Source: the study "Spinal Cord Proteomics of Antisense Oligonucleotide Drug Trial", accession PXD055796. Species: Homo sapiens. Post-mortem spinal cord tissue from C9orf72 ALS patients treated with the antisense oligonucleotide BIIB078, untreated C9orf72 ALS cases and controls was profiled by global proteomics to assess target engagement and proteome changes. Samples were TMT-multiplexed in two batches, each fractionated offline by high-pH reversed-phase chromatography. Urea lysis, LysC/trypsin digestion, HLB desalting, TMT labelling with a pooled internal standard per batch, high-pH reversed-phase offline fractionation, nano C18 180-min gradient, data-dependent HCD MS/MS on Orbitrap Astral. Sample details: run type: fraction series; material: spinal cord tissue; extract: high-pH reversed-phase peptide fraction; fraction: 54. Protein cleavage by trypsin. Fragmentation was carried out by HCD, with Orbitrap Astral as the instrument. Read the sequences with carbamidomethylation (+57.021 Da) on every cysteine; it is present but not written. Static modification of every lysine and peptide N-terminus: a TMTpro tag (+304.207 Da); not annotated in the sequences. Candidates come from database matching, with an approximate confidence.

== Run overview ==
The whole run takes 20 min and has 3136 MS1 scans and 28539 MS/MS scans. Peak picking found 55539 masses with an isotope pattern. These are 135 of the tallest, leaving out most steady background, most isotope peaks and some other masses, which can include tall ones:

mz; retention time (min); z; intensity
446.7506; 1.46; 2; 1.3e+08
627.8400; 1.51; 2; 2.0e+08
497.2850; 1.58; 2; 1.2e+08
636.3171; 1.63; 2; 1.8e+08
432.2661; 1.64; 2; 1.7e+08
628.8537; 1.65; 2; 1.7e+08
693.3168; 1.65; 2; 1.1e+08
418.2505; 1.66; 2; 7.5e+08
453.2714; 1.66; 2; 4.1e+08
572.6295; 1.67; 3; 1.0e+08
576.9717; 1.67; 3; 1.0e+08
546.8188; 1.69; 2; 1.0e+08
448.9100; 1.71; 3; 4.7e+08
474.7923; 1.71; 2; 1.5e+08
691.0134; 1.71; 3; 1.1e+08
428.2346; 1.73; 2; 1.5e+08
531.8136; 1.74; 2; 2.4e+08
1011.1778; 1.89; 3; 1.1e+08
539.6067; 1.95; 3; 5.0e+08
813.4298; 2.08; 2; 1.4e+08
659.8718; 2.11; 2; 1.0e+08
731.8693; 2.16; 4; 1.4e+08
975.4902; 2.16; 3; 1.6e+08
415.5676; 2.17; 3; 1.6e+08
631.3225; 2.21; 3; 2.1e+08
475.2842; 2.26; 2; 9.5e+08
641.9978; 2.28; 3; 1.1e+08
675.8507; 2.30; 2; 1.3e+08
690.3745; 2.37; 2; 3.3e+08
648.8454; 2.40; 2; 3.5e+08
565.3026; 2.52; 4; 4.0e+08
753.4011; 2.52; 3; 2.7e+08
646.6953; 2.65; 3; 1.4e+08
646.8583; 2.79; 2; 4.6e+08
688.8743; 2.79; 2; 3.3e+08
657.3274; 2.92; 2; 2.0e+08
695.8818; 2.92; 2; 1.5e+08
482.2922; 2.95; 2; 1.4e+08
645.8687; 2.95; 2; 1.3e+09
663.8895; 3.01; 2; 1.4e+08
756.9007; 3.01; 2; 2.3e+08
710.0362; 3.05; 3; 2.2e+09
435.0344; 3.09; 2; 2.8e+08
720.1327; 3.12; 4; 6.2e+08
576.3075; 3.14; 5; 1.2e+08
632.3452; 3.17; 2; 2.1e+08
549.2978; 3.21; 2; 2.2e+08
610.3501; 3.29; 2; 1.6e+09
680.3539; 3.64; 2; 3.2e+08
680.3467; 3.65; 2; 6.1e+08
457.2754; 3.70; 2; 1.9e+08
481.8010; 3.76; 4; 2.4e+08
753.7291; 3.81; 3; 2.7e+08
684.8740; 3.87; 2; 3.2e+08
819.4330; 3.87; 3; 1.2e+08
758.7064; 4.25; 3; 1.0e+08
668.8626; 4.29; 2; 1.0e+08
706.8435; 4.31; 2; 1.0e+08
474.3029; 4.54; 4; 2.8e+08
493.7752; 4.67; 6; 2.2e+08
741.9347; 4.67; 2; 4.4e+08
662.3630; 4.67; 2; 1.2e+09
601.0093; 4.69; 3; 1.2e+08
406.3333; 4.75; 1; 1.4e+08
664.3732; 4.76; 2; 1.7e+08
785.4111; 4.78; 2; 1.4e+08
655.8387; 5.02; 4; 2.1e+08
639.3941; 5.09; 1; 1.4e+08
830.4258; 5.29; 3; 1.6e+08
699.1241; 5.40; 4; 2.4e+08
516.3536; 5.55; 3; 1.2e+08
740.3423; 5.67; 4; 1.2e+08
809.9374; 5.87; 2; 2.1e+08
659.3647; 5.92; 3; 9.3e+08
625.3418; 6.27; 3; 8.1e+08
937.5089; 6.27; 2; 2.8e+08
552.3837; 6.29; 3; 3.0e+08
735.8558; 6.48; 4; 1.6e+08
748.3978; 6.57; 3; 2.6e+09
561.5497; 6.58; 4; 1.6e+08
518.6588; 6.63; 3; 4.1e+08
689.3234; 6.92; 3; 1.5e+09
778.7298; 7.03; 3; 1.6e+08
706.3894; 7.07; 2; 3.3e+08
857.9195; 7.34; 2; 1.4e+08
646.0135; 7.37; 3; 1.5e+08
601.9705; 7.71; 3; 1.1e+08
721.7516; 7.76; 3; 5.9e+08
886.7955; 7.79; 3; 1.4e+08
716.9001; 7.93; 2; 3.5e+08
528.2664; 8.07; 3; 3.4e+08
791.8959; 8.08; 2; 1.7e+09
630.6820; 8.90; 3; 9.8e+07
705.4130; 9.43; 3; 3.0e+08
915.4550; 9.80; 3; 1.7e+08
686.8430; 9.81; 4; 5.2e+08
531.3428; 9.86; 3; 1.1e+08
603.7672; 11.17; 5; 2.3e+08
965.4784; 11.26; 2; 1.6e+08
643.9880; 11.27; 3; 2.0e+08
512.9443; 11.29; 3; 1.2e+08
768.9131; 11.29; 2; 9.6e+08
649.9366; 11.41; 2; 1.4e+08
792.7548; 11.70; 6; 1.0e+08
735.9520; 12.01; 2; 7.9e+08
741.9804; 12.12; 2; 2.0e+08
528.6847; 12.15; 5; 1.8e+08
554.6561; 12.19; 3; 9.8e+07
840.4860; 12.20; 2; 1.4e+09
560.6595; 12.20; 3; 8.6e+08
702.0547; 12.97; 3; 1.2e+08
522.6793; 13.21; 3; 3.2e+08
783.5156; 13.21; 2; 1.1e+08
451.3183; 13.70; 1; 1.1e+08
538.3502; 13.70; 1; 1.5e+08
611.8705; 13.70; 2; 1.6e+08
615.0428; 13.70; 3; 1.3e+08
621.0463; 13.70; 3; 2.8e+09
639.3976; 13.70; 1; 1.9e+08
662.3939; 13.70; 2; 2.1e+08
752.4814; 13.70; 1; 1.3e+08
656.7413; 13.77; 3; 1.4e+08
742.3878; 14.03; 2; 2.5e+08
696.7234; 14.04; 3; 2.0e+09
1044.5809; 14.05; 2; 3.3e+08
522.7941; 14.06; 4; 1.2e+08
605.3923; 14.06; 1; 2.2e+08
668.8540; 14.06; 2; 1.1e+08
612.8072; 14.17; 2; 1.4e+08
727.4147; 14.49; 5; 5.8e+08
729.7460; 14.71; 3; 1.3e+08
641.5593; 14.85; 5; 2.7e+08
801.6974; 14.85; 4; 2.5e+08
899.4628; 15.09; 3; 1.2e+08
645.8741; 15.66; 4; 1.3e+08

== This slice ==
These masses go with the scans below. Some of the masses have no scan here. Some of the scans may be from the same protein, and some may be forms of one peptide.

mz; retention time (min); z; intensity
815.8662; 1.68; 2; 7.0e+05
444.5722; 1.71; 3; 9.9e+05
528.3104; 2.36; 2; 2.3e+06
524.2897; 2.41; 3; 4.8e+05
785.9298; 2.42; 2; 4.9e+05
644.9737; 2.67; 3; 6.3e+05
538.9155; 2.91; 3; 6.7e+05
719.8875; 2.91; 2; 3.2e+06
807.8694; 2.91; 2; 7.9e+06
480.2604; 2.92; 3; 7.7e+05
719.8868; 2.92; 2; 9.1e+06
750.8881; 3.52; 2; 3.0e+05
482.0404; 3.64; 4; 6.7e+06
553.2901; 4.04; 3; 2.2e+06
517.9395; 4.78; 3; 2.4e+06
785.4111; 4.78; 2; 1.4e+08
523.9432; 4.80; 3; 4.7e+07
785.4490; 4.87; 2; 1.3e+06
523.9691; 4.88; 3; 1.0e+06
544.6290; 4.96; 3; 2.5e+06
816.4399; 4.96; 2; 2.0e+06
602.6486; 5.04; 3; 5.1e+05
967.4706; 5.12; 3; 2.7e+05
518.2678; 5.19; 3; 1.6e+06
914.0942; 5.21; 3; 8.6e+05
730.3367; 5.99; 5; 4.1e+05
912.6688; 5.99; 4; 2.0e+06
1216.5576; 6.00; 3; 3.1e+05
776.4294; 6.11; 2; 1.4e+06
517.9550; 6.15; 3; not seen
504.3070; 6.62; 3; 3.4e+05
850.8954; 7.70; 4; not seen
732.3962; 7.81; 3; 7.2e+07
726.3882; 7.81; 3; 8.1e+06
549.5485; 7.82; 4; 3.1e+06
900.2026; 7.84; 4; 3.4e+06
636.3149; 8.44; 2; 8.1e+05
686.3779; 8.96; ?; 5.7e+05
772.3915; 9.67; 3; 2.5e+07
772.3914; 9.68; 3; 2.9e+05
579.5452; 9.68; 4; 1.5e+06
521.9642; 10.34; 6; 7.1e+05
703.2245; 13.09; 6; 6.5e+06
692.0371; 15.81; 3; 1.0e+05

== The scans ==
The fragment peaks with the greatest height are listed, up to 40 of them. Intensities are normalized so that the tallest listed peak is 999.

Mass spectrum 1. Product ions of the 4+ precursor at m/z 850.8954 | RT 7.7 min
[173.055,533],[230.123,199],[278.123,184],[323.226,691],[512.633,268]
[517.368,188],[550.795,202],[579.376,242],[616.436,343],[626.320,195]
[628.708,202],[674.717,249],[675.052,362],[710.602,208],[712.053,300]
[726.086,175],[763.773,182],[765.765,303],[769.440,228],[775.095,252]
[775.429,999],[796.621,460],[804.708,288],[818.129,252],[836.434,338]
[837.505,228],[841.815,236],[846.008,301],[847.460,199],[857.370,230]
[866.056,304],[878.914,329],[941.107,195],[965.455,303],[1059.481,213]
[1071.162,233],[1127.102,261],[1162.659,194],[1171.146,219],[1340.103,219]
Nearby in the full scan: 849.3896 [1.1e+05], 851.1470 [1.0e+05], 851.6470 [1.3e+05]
Match: unknown

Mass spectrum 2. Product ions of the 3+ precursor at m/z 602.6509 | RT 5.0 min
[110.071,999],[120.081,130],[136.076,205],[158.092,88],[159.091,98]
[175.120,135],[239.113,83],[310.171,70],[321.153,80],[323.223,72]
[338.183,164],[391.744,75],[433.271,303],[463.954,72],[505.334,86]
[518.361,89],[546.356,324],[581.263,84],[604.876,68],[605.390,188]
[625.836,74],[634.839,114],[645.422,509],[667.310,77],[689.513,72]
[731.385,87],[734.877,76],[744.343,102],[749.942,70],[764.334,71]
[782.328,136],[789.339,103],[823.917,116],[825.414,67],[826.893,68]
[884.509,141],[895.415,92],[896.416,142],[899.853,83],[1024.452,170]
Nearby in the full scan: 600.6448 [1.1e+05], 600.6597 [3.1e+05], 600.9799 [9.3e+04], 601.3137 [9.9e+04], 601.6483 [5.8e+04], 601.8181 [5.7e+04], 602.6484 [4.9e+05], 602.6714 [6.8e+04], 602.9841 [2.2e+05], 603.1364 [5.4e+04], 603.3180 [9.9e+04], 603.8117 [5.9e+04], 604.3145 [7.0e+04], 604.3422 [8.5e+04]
Match: QLVHELDEAEYR - 99%
Fragment ions: 175.120 y1 | 338.183 y2 | 667.310 y5 | 782.328 y6 | 895.415 y7 | 1024.452 y8 | 581.263 y9 2+ | 433.271 b1 | 546.356 b2 | 645.422 b3 | 391.744 b4 2+ | 634.839 b8 2+ | 734.877 b10 2+ | 158.092 y1-NH3 | 321.153 y2-NH3 | 764.334 y6-H2O | 625.836 b8-H2O 2+ | 518.361 a2 | 110.071 H immonium | 136.076 Y immonium

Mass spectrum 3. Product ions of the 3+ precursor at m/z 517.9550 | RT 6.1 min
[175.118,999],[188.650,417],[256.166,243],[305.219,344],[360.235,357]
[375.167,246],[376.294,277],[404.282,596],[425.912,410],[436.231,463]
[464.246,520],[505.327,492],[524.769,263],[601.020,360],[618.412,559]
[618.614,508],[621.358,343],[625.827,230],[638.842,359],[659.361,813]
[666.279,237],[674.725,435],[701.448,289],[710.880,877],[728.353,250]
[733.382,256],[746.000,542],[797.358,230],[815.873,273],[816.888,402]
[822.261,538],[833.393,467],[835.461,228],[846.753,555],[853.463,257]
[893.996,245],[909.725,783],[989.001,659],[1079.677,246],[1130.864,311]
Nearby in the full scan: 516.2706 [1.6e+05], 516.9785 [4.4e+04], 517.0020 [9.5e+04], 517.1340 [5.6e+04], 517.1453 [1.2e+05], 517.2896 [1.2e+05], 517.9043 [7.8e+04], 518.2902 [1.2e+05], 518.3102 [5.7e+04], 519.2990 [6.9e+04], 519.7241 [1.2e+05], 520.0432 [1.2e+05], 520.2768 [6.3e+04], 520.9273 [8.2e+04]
Match: VTLTSEEEARL - 99%
Fragment ions: 833.393 y7 | 404.282 b1 | 505.327 b2 | 618.412 b3 | 710.880 b10 2+ | 728.353 y6-H2O | 701.448 b4-H2O

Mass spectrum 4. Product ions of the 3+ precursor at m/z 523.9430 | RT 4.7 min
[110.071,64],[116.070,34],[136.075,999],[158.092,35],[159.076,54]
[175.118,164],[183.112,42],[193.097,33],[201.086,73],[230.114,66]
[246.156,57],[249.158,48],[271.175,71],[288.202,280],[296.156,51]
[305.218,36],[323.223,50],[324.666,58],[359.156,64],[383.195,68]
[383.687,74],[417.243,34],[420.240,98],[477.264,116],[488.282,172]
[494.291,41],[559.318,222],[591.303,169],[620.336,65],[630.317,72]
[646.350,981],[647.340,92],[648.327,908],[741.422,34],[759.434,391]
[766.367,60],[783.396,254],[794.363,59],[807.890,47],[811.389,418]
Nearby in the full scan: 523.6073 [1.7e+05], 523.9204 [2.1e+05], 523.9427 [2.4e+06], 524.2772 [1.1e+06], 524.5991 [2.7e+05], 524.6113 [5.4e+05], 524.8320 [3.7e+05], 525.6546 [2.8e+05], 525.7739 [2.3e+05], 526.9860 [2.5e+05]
Match: DGNGYISAAELR - 99%
Fragment ions: 175.118 y1 | 288.202 y2 | 417.243 y3 | 488.282 y4 | 559.318 y5 | 646.350 y6 | 759.434 y7 | 420.240 b1 | 477.264 b2 | 591.303 b3 | 648.327 b4 | 811.389 b5 | 158.092 y1-NH3 | 271.175 y2-NH3 | 741.422 y7-H2O | 630.317 b4-H2O | 794.363 b5-NH3 | 783.396 a5 | 159.076 internal SA | 201.086 internal AE | 230.114 internal SAA | 359.156 internal SAAE | 136.075 Y immonium

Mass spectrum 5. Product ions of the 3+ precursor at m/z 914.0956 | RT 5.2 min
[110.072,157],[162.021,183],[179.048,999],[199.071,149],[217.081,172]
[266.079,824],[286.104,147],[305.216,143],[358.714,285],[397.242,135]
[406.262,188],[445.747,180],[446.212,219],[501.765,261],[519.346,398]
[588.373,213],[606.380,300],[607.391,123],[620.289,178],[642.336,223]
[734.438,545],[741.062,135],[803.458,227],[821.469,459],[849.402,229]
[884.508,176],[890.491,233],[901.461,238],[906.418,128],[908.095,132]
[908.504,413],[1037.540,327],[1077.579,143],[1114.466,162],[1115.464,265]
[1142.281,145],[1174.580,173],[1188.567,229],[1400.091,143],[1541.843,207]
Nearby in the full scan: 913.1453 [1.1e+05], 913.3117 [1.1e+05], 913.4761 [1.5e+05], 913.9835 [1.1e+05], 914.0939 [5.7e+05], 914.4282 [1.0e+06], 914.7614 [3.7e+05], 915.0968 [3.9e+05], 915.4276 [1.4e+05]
Match: TLSQSSESGTLSSGPPGHTMEVSC - 90%
Fragment ions: 179.048 y1 | 266.079 y2 | 1114.466 y10 | 406.262 b1 | 519.346 b2 | 606.380 b3 | 734.438 b4 | 821.469 b5 | 908.504 b6 | 1037.540 b7 | 1188.567 b21 2+ | 588.373 b3-H2O | 803.458 b5-H2O | 890.491 b6-H2O | 908.095 precursor-H2O 3+ | 199.071 internal SE-H2O | 217.081 internal SE | 110.072 H immonium | 305.216 cleaved tag

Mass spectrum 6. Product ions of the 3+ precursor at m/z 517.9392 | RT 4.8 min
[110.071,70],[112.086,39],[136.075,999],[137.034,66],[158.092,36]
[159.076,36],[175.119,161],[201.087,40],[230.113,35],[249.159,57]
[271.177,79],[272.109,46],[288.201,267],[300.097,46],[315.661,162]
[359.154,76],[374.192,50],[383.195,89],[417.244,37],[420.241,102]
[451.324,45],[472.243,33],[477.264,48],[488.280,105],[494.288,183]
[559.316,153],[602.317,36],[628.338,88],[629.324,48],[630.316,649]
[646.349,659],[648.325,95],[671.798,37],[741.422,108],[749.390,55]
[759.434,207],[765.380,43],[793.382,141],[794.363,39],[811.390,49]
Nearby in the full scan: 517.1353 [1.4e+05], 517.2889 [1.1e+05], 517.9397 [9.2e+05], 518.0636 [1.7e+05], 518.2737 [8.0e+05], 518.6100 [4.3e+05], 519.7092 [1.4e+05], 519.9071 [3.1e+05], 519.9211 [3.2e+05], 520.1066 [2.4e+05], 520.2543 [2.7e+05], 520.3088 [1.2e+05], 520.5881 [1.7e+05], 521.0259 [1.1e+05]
Match: no confident match

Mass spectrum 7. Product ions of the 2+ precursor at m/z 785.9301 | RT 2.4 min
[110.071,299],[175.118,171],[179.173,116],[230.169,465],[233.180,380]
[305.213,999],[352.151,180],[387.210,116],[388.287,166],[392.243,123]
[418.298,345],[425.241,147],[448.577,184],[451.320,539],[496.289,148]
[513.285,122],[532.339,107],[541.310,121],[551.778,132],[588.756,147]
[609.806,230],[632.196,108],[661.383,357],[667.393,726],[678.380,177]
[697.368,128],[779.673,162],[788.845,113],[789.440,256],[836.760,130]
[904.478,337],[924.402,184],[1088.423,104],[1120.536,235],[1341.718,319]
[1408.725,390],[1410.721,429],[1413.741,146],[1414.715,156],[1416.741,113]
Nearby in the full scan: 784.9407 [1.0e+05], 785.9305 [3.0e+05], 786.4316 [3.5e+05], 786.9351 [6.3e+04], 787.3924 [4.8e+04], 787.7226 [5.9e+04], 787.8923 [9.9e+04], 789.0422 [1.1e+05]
Match: LNEQDTDK - 99%
Fragment ions: 451.320 y1 | 667.393 y3 | 418.298 b1 | 532.339 b2 | 661.383 b3 | 789.440 b4 | 904.478 b5 | 1120.536 b7 | 305.213 cleaved tag

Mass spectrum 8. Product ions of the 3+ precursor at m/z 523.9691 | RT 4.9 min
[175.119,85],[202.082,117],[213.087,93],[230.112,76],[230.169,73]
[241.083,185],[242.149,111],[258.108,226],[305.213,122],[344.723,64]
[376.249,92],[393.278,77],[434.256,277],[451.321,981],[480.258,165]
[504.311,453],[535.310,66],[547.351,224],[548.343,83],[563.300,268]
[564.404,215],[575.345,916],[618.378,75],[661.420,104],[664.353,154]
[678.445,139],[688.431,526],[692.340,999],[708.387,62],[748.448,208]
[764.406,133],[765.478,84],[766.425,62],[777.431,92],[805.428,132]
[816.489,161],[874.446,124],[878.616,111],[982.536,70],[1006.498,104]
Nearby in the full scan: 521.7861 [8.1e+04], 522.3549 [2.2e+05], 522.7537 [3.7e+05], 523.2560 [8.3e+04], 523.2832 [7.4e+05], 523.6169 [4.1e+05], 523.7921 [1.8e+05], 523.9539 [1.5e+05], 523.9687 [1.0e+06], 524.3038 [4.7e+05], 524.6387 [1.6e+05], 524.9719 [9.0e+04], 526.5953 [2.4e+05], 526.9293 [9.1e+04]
Match: EEEISNLK - 99%
Fragment ions: 451.321 y1 | 564.404 y2 | 678.445 y3 | 765.478 y4 | 504.311 y6 2+ | 434.256 b1 | 563.300 b2 | 692.340 b3 | 805.428 b4 | 1006.498 b6 | 661.420 y3-NH3 | 748.448 y4-NH3 | 874.446 b5-H2O | 535.310 a2 | 664.353 a3 | 777.431 a4 | 202.082 internal SN | 305.213 cleaved tag

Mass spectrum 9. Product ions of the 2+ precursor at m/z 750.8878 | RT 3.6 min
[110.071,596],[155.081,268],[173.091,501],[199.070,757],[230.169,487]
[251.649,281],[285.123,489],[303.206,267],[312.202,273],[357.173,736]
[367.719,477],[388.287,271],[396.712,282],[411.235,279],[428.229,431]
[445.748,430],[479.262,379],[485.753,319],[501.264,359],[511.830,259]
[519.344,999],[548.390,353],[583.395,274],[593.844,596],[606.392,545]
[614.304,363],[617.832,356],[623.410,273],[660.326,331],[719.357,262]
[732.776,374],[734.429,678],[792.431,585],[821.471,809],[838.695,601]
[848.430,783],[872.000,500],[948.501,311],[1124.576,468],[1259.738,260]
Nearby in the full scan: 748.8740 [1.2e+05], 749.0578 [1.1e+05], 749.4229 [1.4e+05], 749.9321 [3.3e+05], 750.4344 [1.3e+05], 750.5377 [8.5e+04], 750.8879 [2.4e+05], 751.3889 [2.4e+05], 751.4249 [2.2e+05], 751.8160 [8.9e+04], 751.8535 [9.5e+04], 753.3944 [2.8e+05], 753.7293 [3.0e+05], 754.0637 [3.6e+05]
Relative to scan 5, the neutral mass is about 1239.50 Da lighter. Shared peaks include that scan's b2, b4 and b5.
Match: TLSQSSESGTLS - 55%
Fragment ions: 519.344 b2 | 734.429 b4 | 821.471 b5 | 1124.576 b8

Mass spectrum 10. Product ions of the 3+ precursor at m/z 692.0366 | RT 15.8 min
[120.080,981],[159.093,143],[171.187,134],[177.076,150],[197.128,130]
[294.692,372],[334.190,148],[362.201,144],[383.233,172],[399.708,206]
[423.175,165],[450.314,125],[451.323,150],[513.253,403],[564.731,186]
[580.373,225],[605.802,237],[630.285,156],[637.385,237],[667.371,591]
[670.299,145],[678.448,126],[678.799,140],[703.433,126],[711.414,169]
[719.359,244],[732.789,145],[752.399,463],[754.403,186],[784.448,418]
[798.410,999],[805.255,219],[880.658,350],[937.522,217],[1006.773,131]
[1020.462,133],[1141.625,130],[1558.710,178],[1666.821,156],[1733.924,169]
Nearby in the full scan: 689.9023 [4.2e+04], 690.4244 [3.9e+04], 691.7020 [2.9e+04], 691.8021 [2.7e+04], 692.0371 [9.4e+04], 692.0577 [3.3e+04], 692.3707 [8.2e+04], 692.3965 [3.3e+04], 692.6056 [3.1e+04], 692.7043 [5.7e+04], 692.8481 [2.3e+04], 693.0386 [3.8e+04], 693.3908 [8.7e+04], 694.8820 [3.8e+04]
Match: NFTMFLTMFGEK - 99%
Fragment ions: 451.323 y1 | 580.373 y2 | 637.385 y3 | 784.448 y4 | 667.371 b3 | 798.410 b4 | 1141.625 b7-H2O | 120.080 F immonium

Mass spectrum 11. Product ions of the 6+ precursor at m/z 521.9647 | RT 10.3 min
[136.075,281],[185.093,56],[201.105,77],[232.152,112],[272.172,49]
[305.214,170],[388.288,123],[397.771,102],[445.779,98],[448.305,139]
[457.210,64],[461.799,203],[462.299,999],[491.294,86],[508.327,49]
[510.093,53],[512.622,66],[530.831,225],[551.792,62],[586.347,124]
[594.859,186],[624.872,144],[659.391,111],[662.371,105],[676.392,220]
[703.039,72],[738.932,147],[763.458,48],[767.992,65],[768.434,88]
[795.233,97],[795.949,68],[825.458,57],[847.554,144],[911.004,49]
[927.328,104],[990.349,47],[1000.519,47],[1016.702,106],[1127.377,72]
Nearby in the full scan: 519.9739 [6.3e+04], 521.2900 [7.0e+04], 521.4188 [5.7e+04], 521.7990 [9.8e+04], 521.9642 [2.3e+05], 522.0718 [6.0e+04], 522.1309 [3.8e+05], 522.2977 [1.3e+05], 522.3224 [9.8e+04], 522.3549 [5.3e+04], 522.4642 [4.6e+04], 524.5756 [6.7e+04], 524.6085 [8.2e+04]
Match: WKPPMIDNPSYQGIWKPR picked at isotope +1 - 99%
Fragment ions: 272.172 y2 | 445.779 y4 2+ | 530.831 y6 2+ | 594.859 y7 2+ | 676.392 y8 2+ | 768.434 y10 2+ | 512.622 y10 3+ | 825.458 y11 2+ | 491.294 b1 | 462.299 b2 2+ | 624.872 b5 2+ | 738.932 b7 2+ | 795.949 b8 2+ | 586.347 y7-NH3 2+ | 185.093 internal PS | 457.210 internal PMID | 136.075 Y immonium | 305.214 cleaved tag

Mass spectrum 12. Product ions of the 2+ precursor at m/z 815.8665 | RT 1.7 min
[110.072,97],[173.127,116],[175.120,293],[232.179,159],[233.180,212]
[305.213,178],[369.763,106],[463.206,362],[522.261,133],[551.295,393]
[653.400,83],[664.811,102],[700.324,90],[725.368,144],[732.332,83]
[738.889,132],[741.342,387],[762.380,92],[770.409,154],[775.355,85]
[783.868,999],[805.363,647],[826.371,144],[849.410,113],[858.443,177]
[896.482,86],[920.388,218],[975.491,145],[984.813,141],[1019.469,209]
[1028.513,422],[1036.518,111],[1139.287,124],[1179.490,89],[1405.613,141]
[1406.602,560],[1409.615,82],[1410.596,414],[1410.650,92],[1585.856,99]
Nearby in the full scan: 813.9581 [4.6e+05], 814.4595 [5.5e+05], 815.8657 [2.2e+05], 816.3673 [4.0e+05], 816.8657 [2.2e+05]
Match: M[+15.9949]CVDVNECQR - 99%
Fragment ions: 175.120 y1 | 463.206 y3 | 805.363 y6 | 920.388 y7 | 1019.469 y8 | 1179.490 y9 | 826.371 b4 | 762.380 b4-CH4SO | 975.491 b6-CH4SO | 783.868 precursor-CH4SO 2+ | 305.213 cleaved tag

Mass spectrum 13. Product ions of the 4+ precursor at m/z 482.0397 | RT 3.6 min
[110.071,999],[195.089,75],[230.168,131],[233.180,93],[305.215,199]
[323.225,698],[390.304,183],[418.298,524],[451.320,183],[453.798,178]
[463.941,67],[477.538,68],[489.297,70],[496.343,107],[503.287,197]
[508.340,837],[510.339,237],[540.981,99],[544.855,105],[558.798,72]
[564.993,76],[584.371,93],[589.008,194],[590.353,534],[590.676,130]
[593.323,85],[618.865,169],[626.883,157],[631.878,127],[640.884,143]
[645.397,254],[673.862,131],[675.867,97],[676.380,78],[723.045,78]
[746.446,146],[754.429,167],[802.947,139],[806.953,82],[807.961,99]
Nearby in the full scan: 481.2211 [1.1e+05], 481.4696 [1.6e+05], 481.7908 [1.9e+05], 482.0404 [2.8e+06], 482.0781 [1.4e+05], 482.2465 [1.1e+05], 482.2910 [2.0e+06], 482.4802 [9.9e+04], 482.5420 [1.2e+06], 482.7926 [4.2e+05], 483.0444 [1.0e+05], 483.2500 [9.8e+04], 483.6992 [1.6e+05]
Match: no peptide assigned

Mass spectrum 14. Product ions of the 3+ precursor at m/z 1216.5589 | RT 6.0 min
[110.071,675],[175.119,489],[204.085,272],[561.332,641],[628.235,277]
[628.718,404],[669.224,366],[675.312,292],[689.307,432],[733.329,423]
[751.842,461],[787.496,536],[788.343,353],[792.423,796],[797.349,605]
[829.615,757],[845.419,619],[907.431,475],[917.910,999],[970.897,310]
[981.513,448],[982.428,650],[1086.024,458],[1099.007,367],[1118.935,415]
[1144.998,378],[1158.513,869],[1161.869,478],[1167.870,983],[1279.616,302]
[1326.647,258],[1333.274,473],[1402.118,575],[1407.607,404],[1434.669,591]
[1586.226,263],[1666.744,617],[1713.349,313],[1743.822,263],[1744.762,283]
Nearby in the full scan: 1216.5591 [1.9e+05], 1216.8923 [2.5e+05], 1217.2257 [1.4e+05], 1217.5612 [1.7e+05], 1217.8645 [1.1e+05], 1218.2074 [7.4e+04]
Match: MVQEQCCHSQLEELHCATGISLANEQDR - 90%
Fragment ions: 175.119 y1 | 845.419 y7 | 1434.669 y13 | 907.431 y16 2+ | 792.423 b4 | 689.307 b8 2+ | 917.910 b12 2+ | 982.428 b13 2+ | 1402.118 b21 2+ | 788.343 b10-NH3 2+ | 1099.007 b15-NH3 2+ | 110.071 H immonium

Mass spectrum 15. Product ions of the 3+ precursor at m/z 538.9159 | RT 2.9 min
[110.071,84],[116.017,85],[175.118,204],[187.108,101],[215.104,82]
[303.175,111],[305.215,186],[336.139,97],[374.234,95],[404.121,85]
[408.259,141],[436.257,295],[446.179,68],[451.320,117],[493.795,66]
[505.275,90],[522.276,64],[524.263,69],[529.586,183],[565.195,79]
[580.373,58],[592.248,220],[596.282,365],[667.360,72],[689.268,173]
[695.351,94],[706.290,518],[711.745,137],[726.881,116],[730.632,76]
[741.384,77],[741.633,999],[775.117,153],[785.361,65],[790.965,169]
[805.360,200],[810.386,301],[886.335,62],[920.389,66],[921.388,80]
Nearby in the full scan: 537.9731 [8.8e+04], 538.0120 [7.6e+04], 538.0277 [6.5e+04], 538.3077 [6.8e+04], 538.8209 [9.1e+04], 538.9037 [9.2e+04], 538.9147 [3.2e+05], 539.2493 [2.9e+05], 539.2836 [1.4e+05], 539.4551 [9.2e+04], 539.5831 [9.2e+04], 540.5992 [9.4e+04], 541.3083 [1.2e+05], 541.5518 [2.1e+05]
Compared with scan 12, this peptide measures about 15.99 Da lighter. Shared peaks include scan 12's y1, y6 and y7. Shifted by that mass: that scan's b4 to 810.386.
Match: MCVDVNECQR - 99%
Fragment ions: 175.118 y1 | 303.175 y2 | 592.248 y4 | 706.290 y5 | 805.360 y6 | 920.389 y7 | 436.257 b1 | 596.282 b2 | 695.351 b3 | 810.386 b4 | 446.179 y3-NH3 | 689.268 y5-NH3 | 408.259 a1 | 667.360 a3 | 187.108 internal VD-CO | 215.104 internal VD | 404.121 internal NEC | 305.215 cleaved tag

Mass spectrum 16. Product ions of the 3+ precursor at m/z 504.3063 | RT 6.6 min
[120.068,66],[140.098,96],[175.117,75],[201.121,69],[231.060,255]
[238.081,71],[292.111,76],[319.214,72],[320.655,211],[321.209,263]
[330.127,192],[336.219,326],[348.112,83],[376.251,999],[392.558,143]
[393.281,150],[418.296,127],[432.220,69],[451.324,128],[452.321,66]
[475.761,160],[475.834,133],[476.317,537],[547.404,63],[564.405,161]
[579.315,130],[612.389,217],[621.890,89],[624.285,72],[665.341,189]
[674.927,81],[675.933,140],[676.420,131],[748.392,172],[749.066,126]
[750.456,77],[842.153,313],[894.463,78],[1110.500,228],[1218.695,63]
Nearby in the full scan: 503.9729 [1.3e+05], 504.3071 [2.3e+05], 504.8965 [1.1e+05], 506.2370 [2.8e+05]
Match: unidentified

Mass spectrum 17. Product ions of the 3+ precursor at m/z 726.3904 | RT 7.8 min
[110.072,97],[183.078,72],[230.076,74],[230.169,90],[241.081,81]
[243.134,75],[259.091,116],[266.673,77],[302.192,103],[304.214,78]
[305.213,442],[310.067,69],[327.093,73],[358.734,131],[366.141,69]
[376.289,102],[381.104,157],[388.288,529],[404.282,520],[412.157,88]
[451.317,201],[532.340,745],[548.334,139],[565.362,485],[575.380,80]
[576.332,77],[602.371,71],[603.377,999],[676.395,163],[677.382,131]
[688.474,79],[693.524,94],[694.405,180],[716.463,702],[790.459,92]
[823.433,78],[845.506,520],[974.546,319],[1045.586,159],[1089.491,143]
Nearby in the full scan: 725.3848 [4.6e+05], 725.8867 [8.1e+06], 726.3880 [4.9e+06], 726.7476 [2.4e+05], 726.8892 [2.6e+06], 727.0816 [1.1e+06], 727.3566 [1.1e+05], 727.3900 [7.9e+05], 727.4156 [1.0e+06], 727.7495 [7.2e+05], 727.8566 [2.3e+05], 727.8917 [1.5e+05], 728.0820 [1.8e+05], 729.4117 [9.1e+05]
Match: VQALEEANND[-18.0106]LENK - 85%
Fragment ions: 451.317 y1 | 565.362 y2 | 694.405 y3 | 404.282 b1 | 532.340 b2 | 603.377 b3 | 716.463 b4 | 845.506 b5 | 974.546 b6 | 1045.586 b7 | 548.334 y2-NH3 | 676.395 y3-H2O | 677.382 y3-NH3 | 790.459 y4-NH3 | 376.289 a1 | 575.380 a3 | 241.081 internal EE-H2O | 243.134 internal LE | 259.091 internal EE | 305.213 cleaved tag

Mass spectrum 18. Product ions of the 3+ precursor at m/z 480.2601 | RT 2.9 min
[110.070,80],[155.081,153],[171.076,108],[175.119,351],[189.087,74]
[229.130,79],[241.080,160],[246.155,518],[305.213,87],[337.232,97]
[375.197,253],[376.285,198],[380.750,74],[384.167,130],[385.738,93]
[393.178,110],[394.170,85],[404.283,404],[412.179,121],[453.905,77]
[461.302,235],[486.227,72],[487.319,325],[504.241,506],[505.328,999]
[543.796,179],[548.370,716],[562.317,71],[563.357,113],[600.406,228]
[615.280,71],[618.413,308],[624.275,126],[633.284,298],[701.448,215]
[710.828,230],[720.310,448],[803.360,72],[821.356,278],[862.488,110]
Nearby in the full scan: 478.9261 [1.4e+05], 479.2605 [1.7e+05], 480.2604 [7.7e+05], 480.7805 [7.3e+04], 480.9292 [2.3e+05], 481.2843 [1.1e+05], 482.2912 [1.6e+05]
Relative to scan 3, this peptide measures about 113.08 Da lighter. Shared peaks include scan 3's b1, b2 and b3. Moved by the same mass: scan 3's y7 to 720.310 (y6 here).
Match: VTLTSEEEAR - 99%
Fragment ions: 175.119 y1 | 246.155 y2 | 375.197 y3 | 504.241 y4 | 633.284 y5 | 720.310 y6 | 821.356 y7 | 404.283 b1 | 505.328 b2 | 618.413 b3 | 229.130 y2-NH3 | 486.227 y4-H2O | 615.280 y5-H2O | 803.360 y7-H2O | 487.319 b2-H2O | 600.406 b3-H2O | 701.448 b4-H2O | 376.285 a1 | 171.076 internal TS-H2O | 189.087 internal TS | 305.213 cleaved tag

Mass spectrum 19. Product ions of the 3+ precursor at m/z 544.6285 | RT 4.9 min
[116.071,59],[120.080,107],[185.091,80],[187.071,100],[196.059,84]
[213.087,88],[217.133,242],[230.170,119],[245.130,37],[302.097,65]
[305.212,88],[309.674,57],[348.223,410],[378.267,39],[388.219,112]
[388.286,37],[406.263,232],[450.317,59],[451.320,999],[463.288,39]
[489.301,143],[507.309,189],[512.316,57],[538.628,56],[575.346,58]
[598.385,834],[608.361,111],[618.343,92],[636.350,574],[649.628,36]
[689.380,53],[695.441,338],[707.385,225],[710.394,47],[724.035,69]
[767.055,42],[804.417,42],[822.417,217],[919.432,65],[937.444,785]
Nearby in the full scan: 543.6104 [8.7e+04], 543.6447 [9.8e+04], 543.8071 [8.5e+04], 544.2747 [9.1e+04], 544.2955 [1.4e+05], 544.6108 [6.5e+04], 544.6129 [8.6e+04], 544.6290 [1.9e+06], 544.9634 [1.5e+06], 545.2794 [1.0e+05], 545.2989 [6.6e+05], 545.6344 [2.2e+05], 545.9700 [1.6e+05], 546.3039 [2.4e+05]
Match: TTEADDPFK - 99%
Fragment ions: 451.320 y1 | 598.385 y2 | 695.441 y3 | 348.223 y3 2+ | 406.263 b1 | 507.309 b2 | 636.350 b3 | 707.385 b4 | 822.417 b5 | 937.444 b6 | 489.301 b2-H2O | 618.343 b3-H2O | 689.380 b4-H2O | 919.432 b6-H2O | 378.267 a1 | 608.361 a3 | 538.628 precursor-H2O 3+ | 185.091 internal DP-CO | 187.071 internal AD | 213.087 internal DP | 217.133 internal PF-CO | 245.130 internal PF | 302.097 internal ADD | 120.080 F immonium | 305.212 cleaved tag

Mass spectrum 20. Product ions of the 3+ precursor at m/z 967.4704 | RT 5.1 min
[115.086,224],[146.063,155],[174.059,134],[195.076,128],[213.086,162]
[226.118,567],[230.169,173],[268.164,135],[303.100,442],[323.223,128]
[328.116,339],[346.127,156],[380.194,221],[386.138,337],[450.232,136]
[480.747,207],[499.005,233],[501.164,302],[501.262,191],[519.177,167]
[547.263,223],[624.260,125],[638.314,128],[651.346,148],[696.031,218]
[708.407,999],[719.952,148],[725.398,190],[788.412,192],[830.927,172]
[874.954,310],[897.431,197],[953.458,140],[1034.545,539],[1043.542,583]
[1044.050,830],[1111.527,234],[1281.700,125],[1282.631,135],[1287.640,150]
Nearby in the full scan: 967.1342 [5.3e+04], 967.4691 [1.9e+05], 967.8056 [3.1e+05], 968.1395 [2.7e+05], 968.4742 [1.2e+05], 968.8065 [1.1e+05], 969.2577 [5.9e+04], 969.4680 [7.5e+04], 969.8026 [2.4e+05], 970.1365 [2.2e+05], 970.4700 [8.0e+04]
Match: none found

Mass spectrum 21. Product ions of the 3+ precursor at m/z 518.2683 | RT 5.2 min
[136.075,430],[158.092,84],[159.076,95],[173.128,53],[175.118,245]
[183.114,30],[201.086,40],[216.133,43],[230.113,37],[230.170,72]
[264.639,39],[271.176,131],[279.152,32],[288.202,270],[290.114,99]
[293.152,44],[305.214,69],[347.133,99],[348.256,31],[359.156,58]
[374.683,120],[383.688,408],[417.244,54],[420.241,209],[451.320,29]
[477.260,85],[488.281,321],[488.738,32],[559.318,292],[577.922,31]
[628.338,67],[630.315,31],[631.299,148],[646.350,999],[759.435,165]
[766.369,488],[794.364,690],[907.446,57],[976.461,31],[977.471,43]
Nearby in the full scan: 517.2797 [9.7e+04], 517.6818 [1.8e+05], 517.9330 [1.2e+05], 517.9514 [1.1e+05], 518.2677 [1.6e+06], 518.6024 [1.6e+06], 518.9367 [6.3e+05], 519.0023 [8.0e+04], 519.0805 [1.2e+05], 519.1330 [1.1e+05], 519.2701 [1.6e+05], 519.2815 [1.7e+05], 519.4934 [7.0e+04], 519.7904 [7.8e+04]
Compared with scan 4, the neutral mass is about 17.02 Da lighter. Recurring here: scan 4's b2, y1, y2, y3, y4, y5, y6 and y7. Shifted by that mass: that scan's b4 to 631.299, b5 to 794.364.
Match: DGN[-17.0265]GYISAAELR - 75%
Fragment ions: 175.118 y1 | 288.202 y2 | 417.244 y3 | 488.281 y4 | 559.318 y5 | 646.350 y6 | 759.435 y7 | 420.241 b1 | 477.260 b2 | 631.299 b4 | 794.364 b5 | 907.446 b6 | 158.092 y1-NH3 | 271.176 y2-NH3 | 628.338 y6-H2O | 976.461 b7-H2O | 766.369 a5 | 159.076 internal SA | 201.086 internal AE | 230.113 internal SAA | 359.156 internal SAAE | 136.075 Y immonium | 305.214 cleaved tag

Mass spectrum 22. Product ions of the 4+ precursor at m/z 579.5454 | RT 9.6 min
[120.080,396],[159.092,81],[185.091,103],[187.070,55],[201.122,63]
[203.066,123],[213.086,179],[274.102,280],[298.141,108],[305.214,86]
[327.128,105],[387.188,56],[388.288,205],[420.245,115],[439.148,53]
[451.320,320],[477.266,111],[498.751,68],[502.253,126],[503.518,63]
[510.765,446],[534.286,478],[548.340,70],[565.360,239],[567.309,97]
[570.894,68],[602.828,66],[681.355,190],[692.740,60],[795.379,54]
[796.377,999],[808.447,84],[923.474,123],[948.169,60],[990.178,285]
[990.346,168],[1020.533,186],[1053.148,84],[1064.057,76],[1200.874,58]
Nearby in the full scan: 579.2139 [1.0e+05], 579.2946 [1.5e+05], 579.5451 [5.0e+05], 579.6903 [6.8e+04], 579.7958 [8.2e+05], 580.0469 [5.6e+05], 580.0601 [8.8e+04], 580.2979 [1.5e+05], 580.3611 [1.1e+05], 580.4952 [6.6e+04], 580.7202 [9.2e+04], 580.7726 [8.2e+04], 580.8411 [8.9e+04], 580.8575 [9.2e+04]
Match: DGGFDLSDALPDNENK - 99%
Fragment ions: 451.320 y1 | 565.360 y2 | 808.447 y4 | 923.474 y5 | 1020.533 y6 | 510.765 y6 2+ | 567.309 y7 2+ | 602.828 y8 2+ | 420.245 b1 | 477.266 b2 | 534.286 b3 | 681.355 b4 | 796.377 b5 | 548.340 y2-NH3 | 502.253 y6-NH3 2+ | 185.091 internal PD-CO | 187.070 internal DA | 201.122 internal LS | 203.066 internal SD | 213.086 internal PD | 274.102 internal SDA | 327.128 internal PDN | 387.188 internal LSDA | 120.080 F immonium | 305.214 cleaved tag

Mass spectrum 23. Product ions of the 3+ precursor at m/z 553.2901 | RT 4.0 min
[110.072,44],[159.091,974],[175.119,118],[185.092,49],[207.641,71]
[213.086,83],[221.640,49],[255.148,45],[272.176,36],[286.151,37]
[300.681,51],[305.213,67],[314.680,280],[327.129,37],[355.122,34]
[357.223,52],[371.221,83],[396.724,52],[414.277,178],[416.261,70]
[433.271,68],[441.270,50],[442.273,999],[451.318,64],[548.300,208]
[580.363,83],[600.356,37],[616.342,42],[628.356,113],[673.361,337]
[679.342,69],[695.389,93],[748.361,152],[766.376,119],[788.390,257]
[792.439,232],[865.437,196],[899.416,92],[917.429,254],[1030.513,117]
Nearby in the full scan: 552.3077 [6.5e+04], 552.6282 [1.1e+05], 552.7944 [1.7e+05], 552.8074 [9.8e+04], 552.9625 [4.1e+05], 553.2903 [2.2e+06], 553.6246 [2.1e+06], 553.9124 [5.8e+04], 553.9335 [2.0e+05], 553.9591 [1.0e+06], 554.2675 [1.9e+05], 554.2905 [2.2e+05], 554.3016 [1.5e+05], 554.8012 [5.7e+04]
Match: HWLEN[+0.9840]GAEIQR - 99%
Fragment ions: 175.119 y1 | 416.261 y3 | 616.342 y5 | 673.361 y6 | 788.390 y7 | 917.429 y8 | 1030.513 y9 | 442.273 b1 | 221.640 b1 2+ | 628.356 b2 | 314.680 b2 2+ | 371.221 b3 2+ | 286.151 y2-NH3 | 899.416 y8-H2O | 414.277 a1 | 600.356 a2 | 110.072 H immonium | 159.091 W immonium | 305.213 cleaved tag

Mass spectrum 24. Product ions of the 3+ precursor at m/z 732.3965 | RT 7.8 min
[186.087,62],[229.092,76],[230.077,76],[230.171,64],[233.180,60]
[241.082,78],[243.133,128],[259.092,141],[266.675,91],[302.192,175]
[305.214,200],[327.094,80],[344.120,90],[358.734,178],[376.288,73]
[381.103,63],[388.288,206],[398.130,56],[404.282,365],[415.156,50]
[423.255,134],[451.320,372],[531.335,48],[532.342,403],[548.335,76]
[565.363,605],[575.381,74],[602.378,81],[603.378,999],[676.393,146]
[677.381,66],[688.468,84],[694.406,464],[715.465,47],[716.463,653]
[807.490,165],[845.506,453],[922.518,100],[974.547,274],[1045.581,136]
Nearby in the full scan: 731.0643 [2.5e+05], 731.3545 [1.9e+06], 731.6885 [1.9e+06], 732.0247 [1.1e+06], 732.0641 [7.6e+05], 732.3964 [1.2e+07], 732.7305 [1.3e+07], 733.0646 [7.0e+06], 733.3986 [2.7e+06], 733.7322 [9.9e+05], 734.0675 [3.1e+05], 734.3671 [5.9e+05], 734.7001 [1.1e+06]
Relative to scan 17, the neutral mass is about 18.02 Da heavier. Recurring here: that scan's b3, b4, b5, b6, b7, y1, y2 and y3.
Match: VQALEEANNDLENK - 99%
Fragment ions: 451.320 y1 | 565.363 y2 | 694.406 y3 | 807.490 y4 | 922.518 y5 | 404.282 b1 | 532.342 b2 | 603.378 b3 | 716.463 b4 | 845.506 b5 | 974.547 b6 | 1045.581 b7 | 548.335 y2-NH3 | 676.393 y3-H2O | 677.381 y3-NH3 | 376.288 a1 | 575.381 a3 | 688.468 a4 | 186.087 internal AN | 229.092 internal NN | 230.077 internal ND | 241.082 internal EE-H2O | 243.133 internal LE | 259.092 internal EE | 344.120 internal NND | 415.156 internal ANND | 305.214 cleaved tag

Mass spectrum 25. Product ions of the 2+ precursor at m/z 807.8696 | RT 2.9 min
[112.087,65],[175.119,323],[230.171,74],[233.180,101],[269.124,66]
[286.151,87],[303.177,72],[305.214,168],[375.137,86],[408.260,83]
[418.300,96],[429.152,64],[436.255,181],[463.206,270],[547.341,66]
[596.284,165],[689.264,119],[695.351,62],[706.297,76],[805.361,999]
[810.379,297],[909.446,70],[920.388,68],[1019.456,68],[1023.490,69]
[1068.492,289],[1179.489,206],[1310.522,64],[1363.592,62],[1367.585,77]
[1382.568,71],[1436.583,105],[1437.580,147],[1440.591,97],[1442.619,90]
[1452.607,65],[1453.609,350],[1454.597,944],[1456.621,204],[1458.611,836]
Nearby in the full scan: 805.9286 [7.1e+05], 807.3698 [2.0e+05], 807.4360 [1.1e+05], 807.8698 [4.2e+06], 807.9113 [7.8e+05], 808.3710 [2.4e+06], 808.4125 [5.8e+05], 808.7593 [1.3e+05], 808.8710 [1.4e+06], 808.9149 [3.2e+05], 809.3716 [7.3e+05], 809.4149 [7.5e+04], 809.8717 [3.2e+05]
The same neutral mass as scan 15, in a different charge state and at about the same time. Shared peaks include scan 15's b2, b3, b4, y1, y2, y5, y6 and y7.
Match: MCVDVNECQR - 99%
Fragment ions: 175.119 y1 | 303.177 y2 | 463.206 y3 | 706.297 y5 | 805.361 y6 | 920.388 y7 | 1019.456 y8 | 1179.489 y9 | 436.255 b1 | 596.284 b2 | 695.351 b3 | 810.379 b4 | 909.446 b5 | 1023.490 b6 | 286.151 y2-NH3 | 689.264 y5-NH3 | 408.260 a1 | 112.087 R-NH3 immonium | 305.214 cleaved tag

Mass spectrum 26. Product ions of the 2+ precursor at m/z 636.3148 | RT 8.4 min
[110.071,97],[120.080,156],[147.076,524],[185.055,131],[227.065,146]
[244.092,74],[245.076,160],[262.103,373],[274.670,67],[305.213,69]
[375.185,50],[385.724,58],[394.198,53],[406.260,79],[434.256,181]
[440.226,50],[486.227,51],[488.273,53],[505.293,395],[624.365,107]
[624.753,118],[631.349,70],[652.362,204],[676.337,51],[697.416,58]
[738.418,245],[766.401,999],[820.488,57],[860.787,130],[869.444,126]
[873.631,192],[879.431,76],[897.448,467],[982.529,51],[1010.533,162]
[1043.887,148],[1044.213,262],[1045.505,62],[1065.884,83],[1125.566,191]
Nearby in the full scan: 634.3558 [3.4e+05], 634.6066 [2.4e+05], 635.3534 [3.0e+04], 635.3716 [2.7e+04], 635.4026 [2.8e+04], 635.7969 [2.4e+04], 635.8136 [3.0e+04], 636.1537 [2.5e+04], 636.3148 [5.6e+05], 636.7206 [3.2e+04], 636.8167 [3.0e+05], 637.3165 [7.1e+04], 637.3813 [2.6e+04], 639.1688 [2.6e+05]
Match: EAFNMIDQ - 99%
Fragment ions: 147.076 y1 | 262.103 y2 | 375.185 y3 | 434.256 b1 | 505.293 b2 | 652.362 b3 | 766.401 b4 | 897.448 b5 | 1010.533 b6 | 1125.566 b7 | 244.092 y2-H2O | 245.076 y2-NH3 | 879.431 b5-H2O | 406.260 a1 | 624.365 a3 | 869.444 a5 | 982.529 a6 | 120.080 F immonium | 305.213 cleaved tag

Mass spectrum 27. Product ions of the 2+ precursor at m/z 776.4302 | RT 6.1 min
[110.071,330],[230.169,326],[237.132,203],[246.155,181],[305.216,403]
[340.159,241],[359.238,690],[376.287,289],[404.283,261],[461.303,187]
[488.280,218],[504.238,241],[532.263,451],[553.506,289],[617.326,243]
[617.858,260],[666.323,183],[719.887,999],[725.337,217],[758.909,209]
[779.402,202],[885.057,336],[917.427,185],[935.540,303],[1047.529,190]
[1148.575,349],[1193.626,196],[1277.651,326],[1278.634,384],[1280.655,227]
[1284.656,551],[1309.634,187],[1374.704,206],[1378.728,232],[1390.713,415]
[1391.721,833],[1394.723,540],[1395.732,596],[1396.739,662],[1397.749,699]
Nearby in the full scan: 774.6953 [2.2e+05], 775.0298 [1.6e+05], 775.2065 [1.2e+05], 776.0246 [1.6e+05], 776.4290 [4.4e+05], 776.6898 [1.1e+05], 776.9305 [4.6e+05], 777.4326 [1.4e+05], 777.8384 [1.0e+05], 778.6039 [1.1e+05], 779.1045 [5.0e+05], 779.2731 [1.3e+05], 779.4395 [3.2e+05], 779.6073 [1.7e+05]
Compared with scan 18, this peptide measures about 113.09 Da heavier. The peaks in common include that scan's b1. Moved by the same mass: that scan's y2 to 359.238 (y3 here), y3 to 488.280 (y4 here), y4 to 617.326 (y5 here).
Match: VTLTSEEEARL - 99%
Fragment ions: 359.238 y3 | 488.280 y4 | 617.326 y5 | 1047.529 y9 | 1148.575 y10 | 404.283 b1 | 935.540 b6 | 1193.626 b8 | 917.427 y8-NH3 | 376.287 a1 | 305.216 cleaved tag

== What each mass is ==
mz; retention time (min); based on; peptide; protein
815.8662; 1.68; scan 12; M[+15.9949]CVDVNECQR; FBLN1
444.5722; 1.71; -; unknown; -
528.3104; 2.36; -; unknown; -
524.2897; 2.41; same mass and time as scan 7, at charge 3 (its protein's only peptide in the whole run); LNEQDTDK; PLEKHA6 (rests on one peptide)
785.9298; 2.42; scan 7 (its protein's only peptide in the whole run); LNEQDTDK; PLEKHA6 (rests on one peptide)
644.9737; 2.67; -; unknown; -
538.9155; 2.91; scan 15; MCVDVNECQR; FBLN1
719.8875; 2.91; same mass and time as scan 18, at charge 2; VTLTSEEEAR; LDHA
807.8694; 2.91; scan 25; MCVDVNECQR; FBLN1
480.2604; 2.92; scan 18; VTLTSEEEAR; LDHA
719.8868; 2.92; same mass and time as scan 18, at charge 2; VTLTSEEEAR; LDHA
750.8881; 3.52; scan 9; TLSQSSESGTLS (uncertain); NDRG2, if the peptide is right
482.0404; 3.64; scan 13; unknown; -
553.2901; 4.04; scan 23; HWLEN[+0.9840]GAEIQR; ASPA
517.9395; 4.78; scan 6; unknown; -
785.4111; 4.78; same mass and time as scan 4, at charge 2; DGNGYISAAELR; CALM1
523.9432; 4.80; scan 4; DGNGYISAAELR; CALM1
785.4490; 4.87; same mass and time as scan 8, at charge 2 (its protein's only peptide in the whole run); EEEISNLK; ROCK1 (rests on one peptide)
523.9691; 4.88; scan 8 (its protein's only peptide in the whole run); EEEISNLK; ROCK1 (rests on one peptide)
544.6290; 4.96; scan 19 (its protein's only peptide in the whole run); TTEADDPFK; SMOC1 (rests on one peptide)
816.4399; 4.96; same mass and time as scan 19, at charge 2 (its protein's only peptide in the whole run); TTEADDPFK; SMOC1 (rests on one peptide)
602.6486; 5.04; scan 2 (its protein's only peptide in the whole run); QLVHELDEAEYR; PSME1 (rests on one peptide)
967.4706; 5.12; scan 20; unknown; -
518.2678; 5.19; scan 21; DGN[-17.0265]GYISAAELR (uncertain); CALM1, if the peptide is right
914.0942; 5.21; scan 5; TLSQSSESGTLSSGPPGHTMEVSC; NDRG2
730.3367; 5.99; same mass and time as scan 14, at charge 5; MVQEQCCHSQLEELHCATGISLANEQDR; FBLN1
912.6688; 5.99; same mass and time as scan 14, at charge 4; MVQEQCCHSQLEELHCATGISLANEQDR; FBLN1
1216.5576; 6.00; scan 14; MVQEQCCHSQLEELHCATGISLANEQDR; FBLN1
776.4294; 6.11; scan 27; VTLTSEEEARL; LDHA
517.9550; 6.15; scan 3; VTLTSEEEARL; LDHA
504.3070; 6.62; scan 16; unknown; -
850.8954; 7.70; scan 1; unknown; -
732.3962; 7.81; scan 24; VQALEEANNDLENK; KRT9 (or a close relative), a contaminant
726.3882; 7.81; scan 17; VQALEEANND[-18.0106]LENK; KRT9 (or a close relative), a contaminant
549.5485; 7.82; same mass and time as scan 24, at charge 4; VQALEEANNDLENK; KRT9 (or a close relative), a contaminant
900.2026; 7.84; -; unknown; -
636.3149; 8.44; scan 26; EAFNMIDQ; MYL9 (or a close relative)
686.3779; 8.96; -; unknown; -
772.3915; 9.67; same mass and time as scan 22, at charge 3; DGGFDLSDALPDNENK; CD99
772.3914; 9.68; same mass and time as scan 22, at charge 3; DGGFDLSDALPDNENK; CD99
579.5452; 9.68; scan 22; DGGFDLSDALPDNENK; CD99
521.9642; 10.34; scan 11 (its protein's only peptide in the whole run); WKPPMIDNPSYQGIWKPR picked at isotope +1; CANX (rests on one peptide)
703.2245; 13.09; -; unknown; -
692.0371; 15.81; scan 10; NFTMFLTMFGEK; MYL9 (or a close relative)

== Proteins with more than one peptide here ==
- Scans 3, 18 and 27: 2 peptides of L-lactate dehydrogenase A chain (LDHA, P00338). These scans cover residues 306-316 of its 332 residues.
- Scans 10 and 26: 2 peptides of Myosin regulatory light polypeptide 9 (MYL9, P24844). These scans cover residues 36-43 and 82-93 of its 172 residues. Each could also come from a close relative.
- Scans 12, 14, 15 and 25: 2 peptides of Fibulin-1 (FBLN1, P23142). These scans cover residues 63-90 and 396-405 of its 703 residues.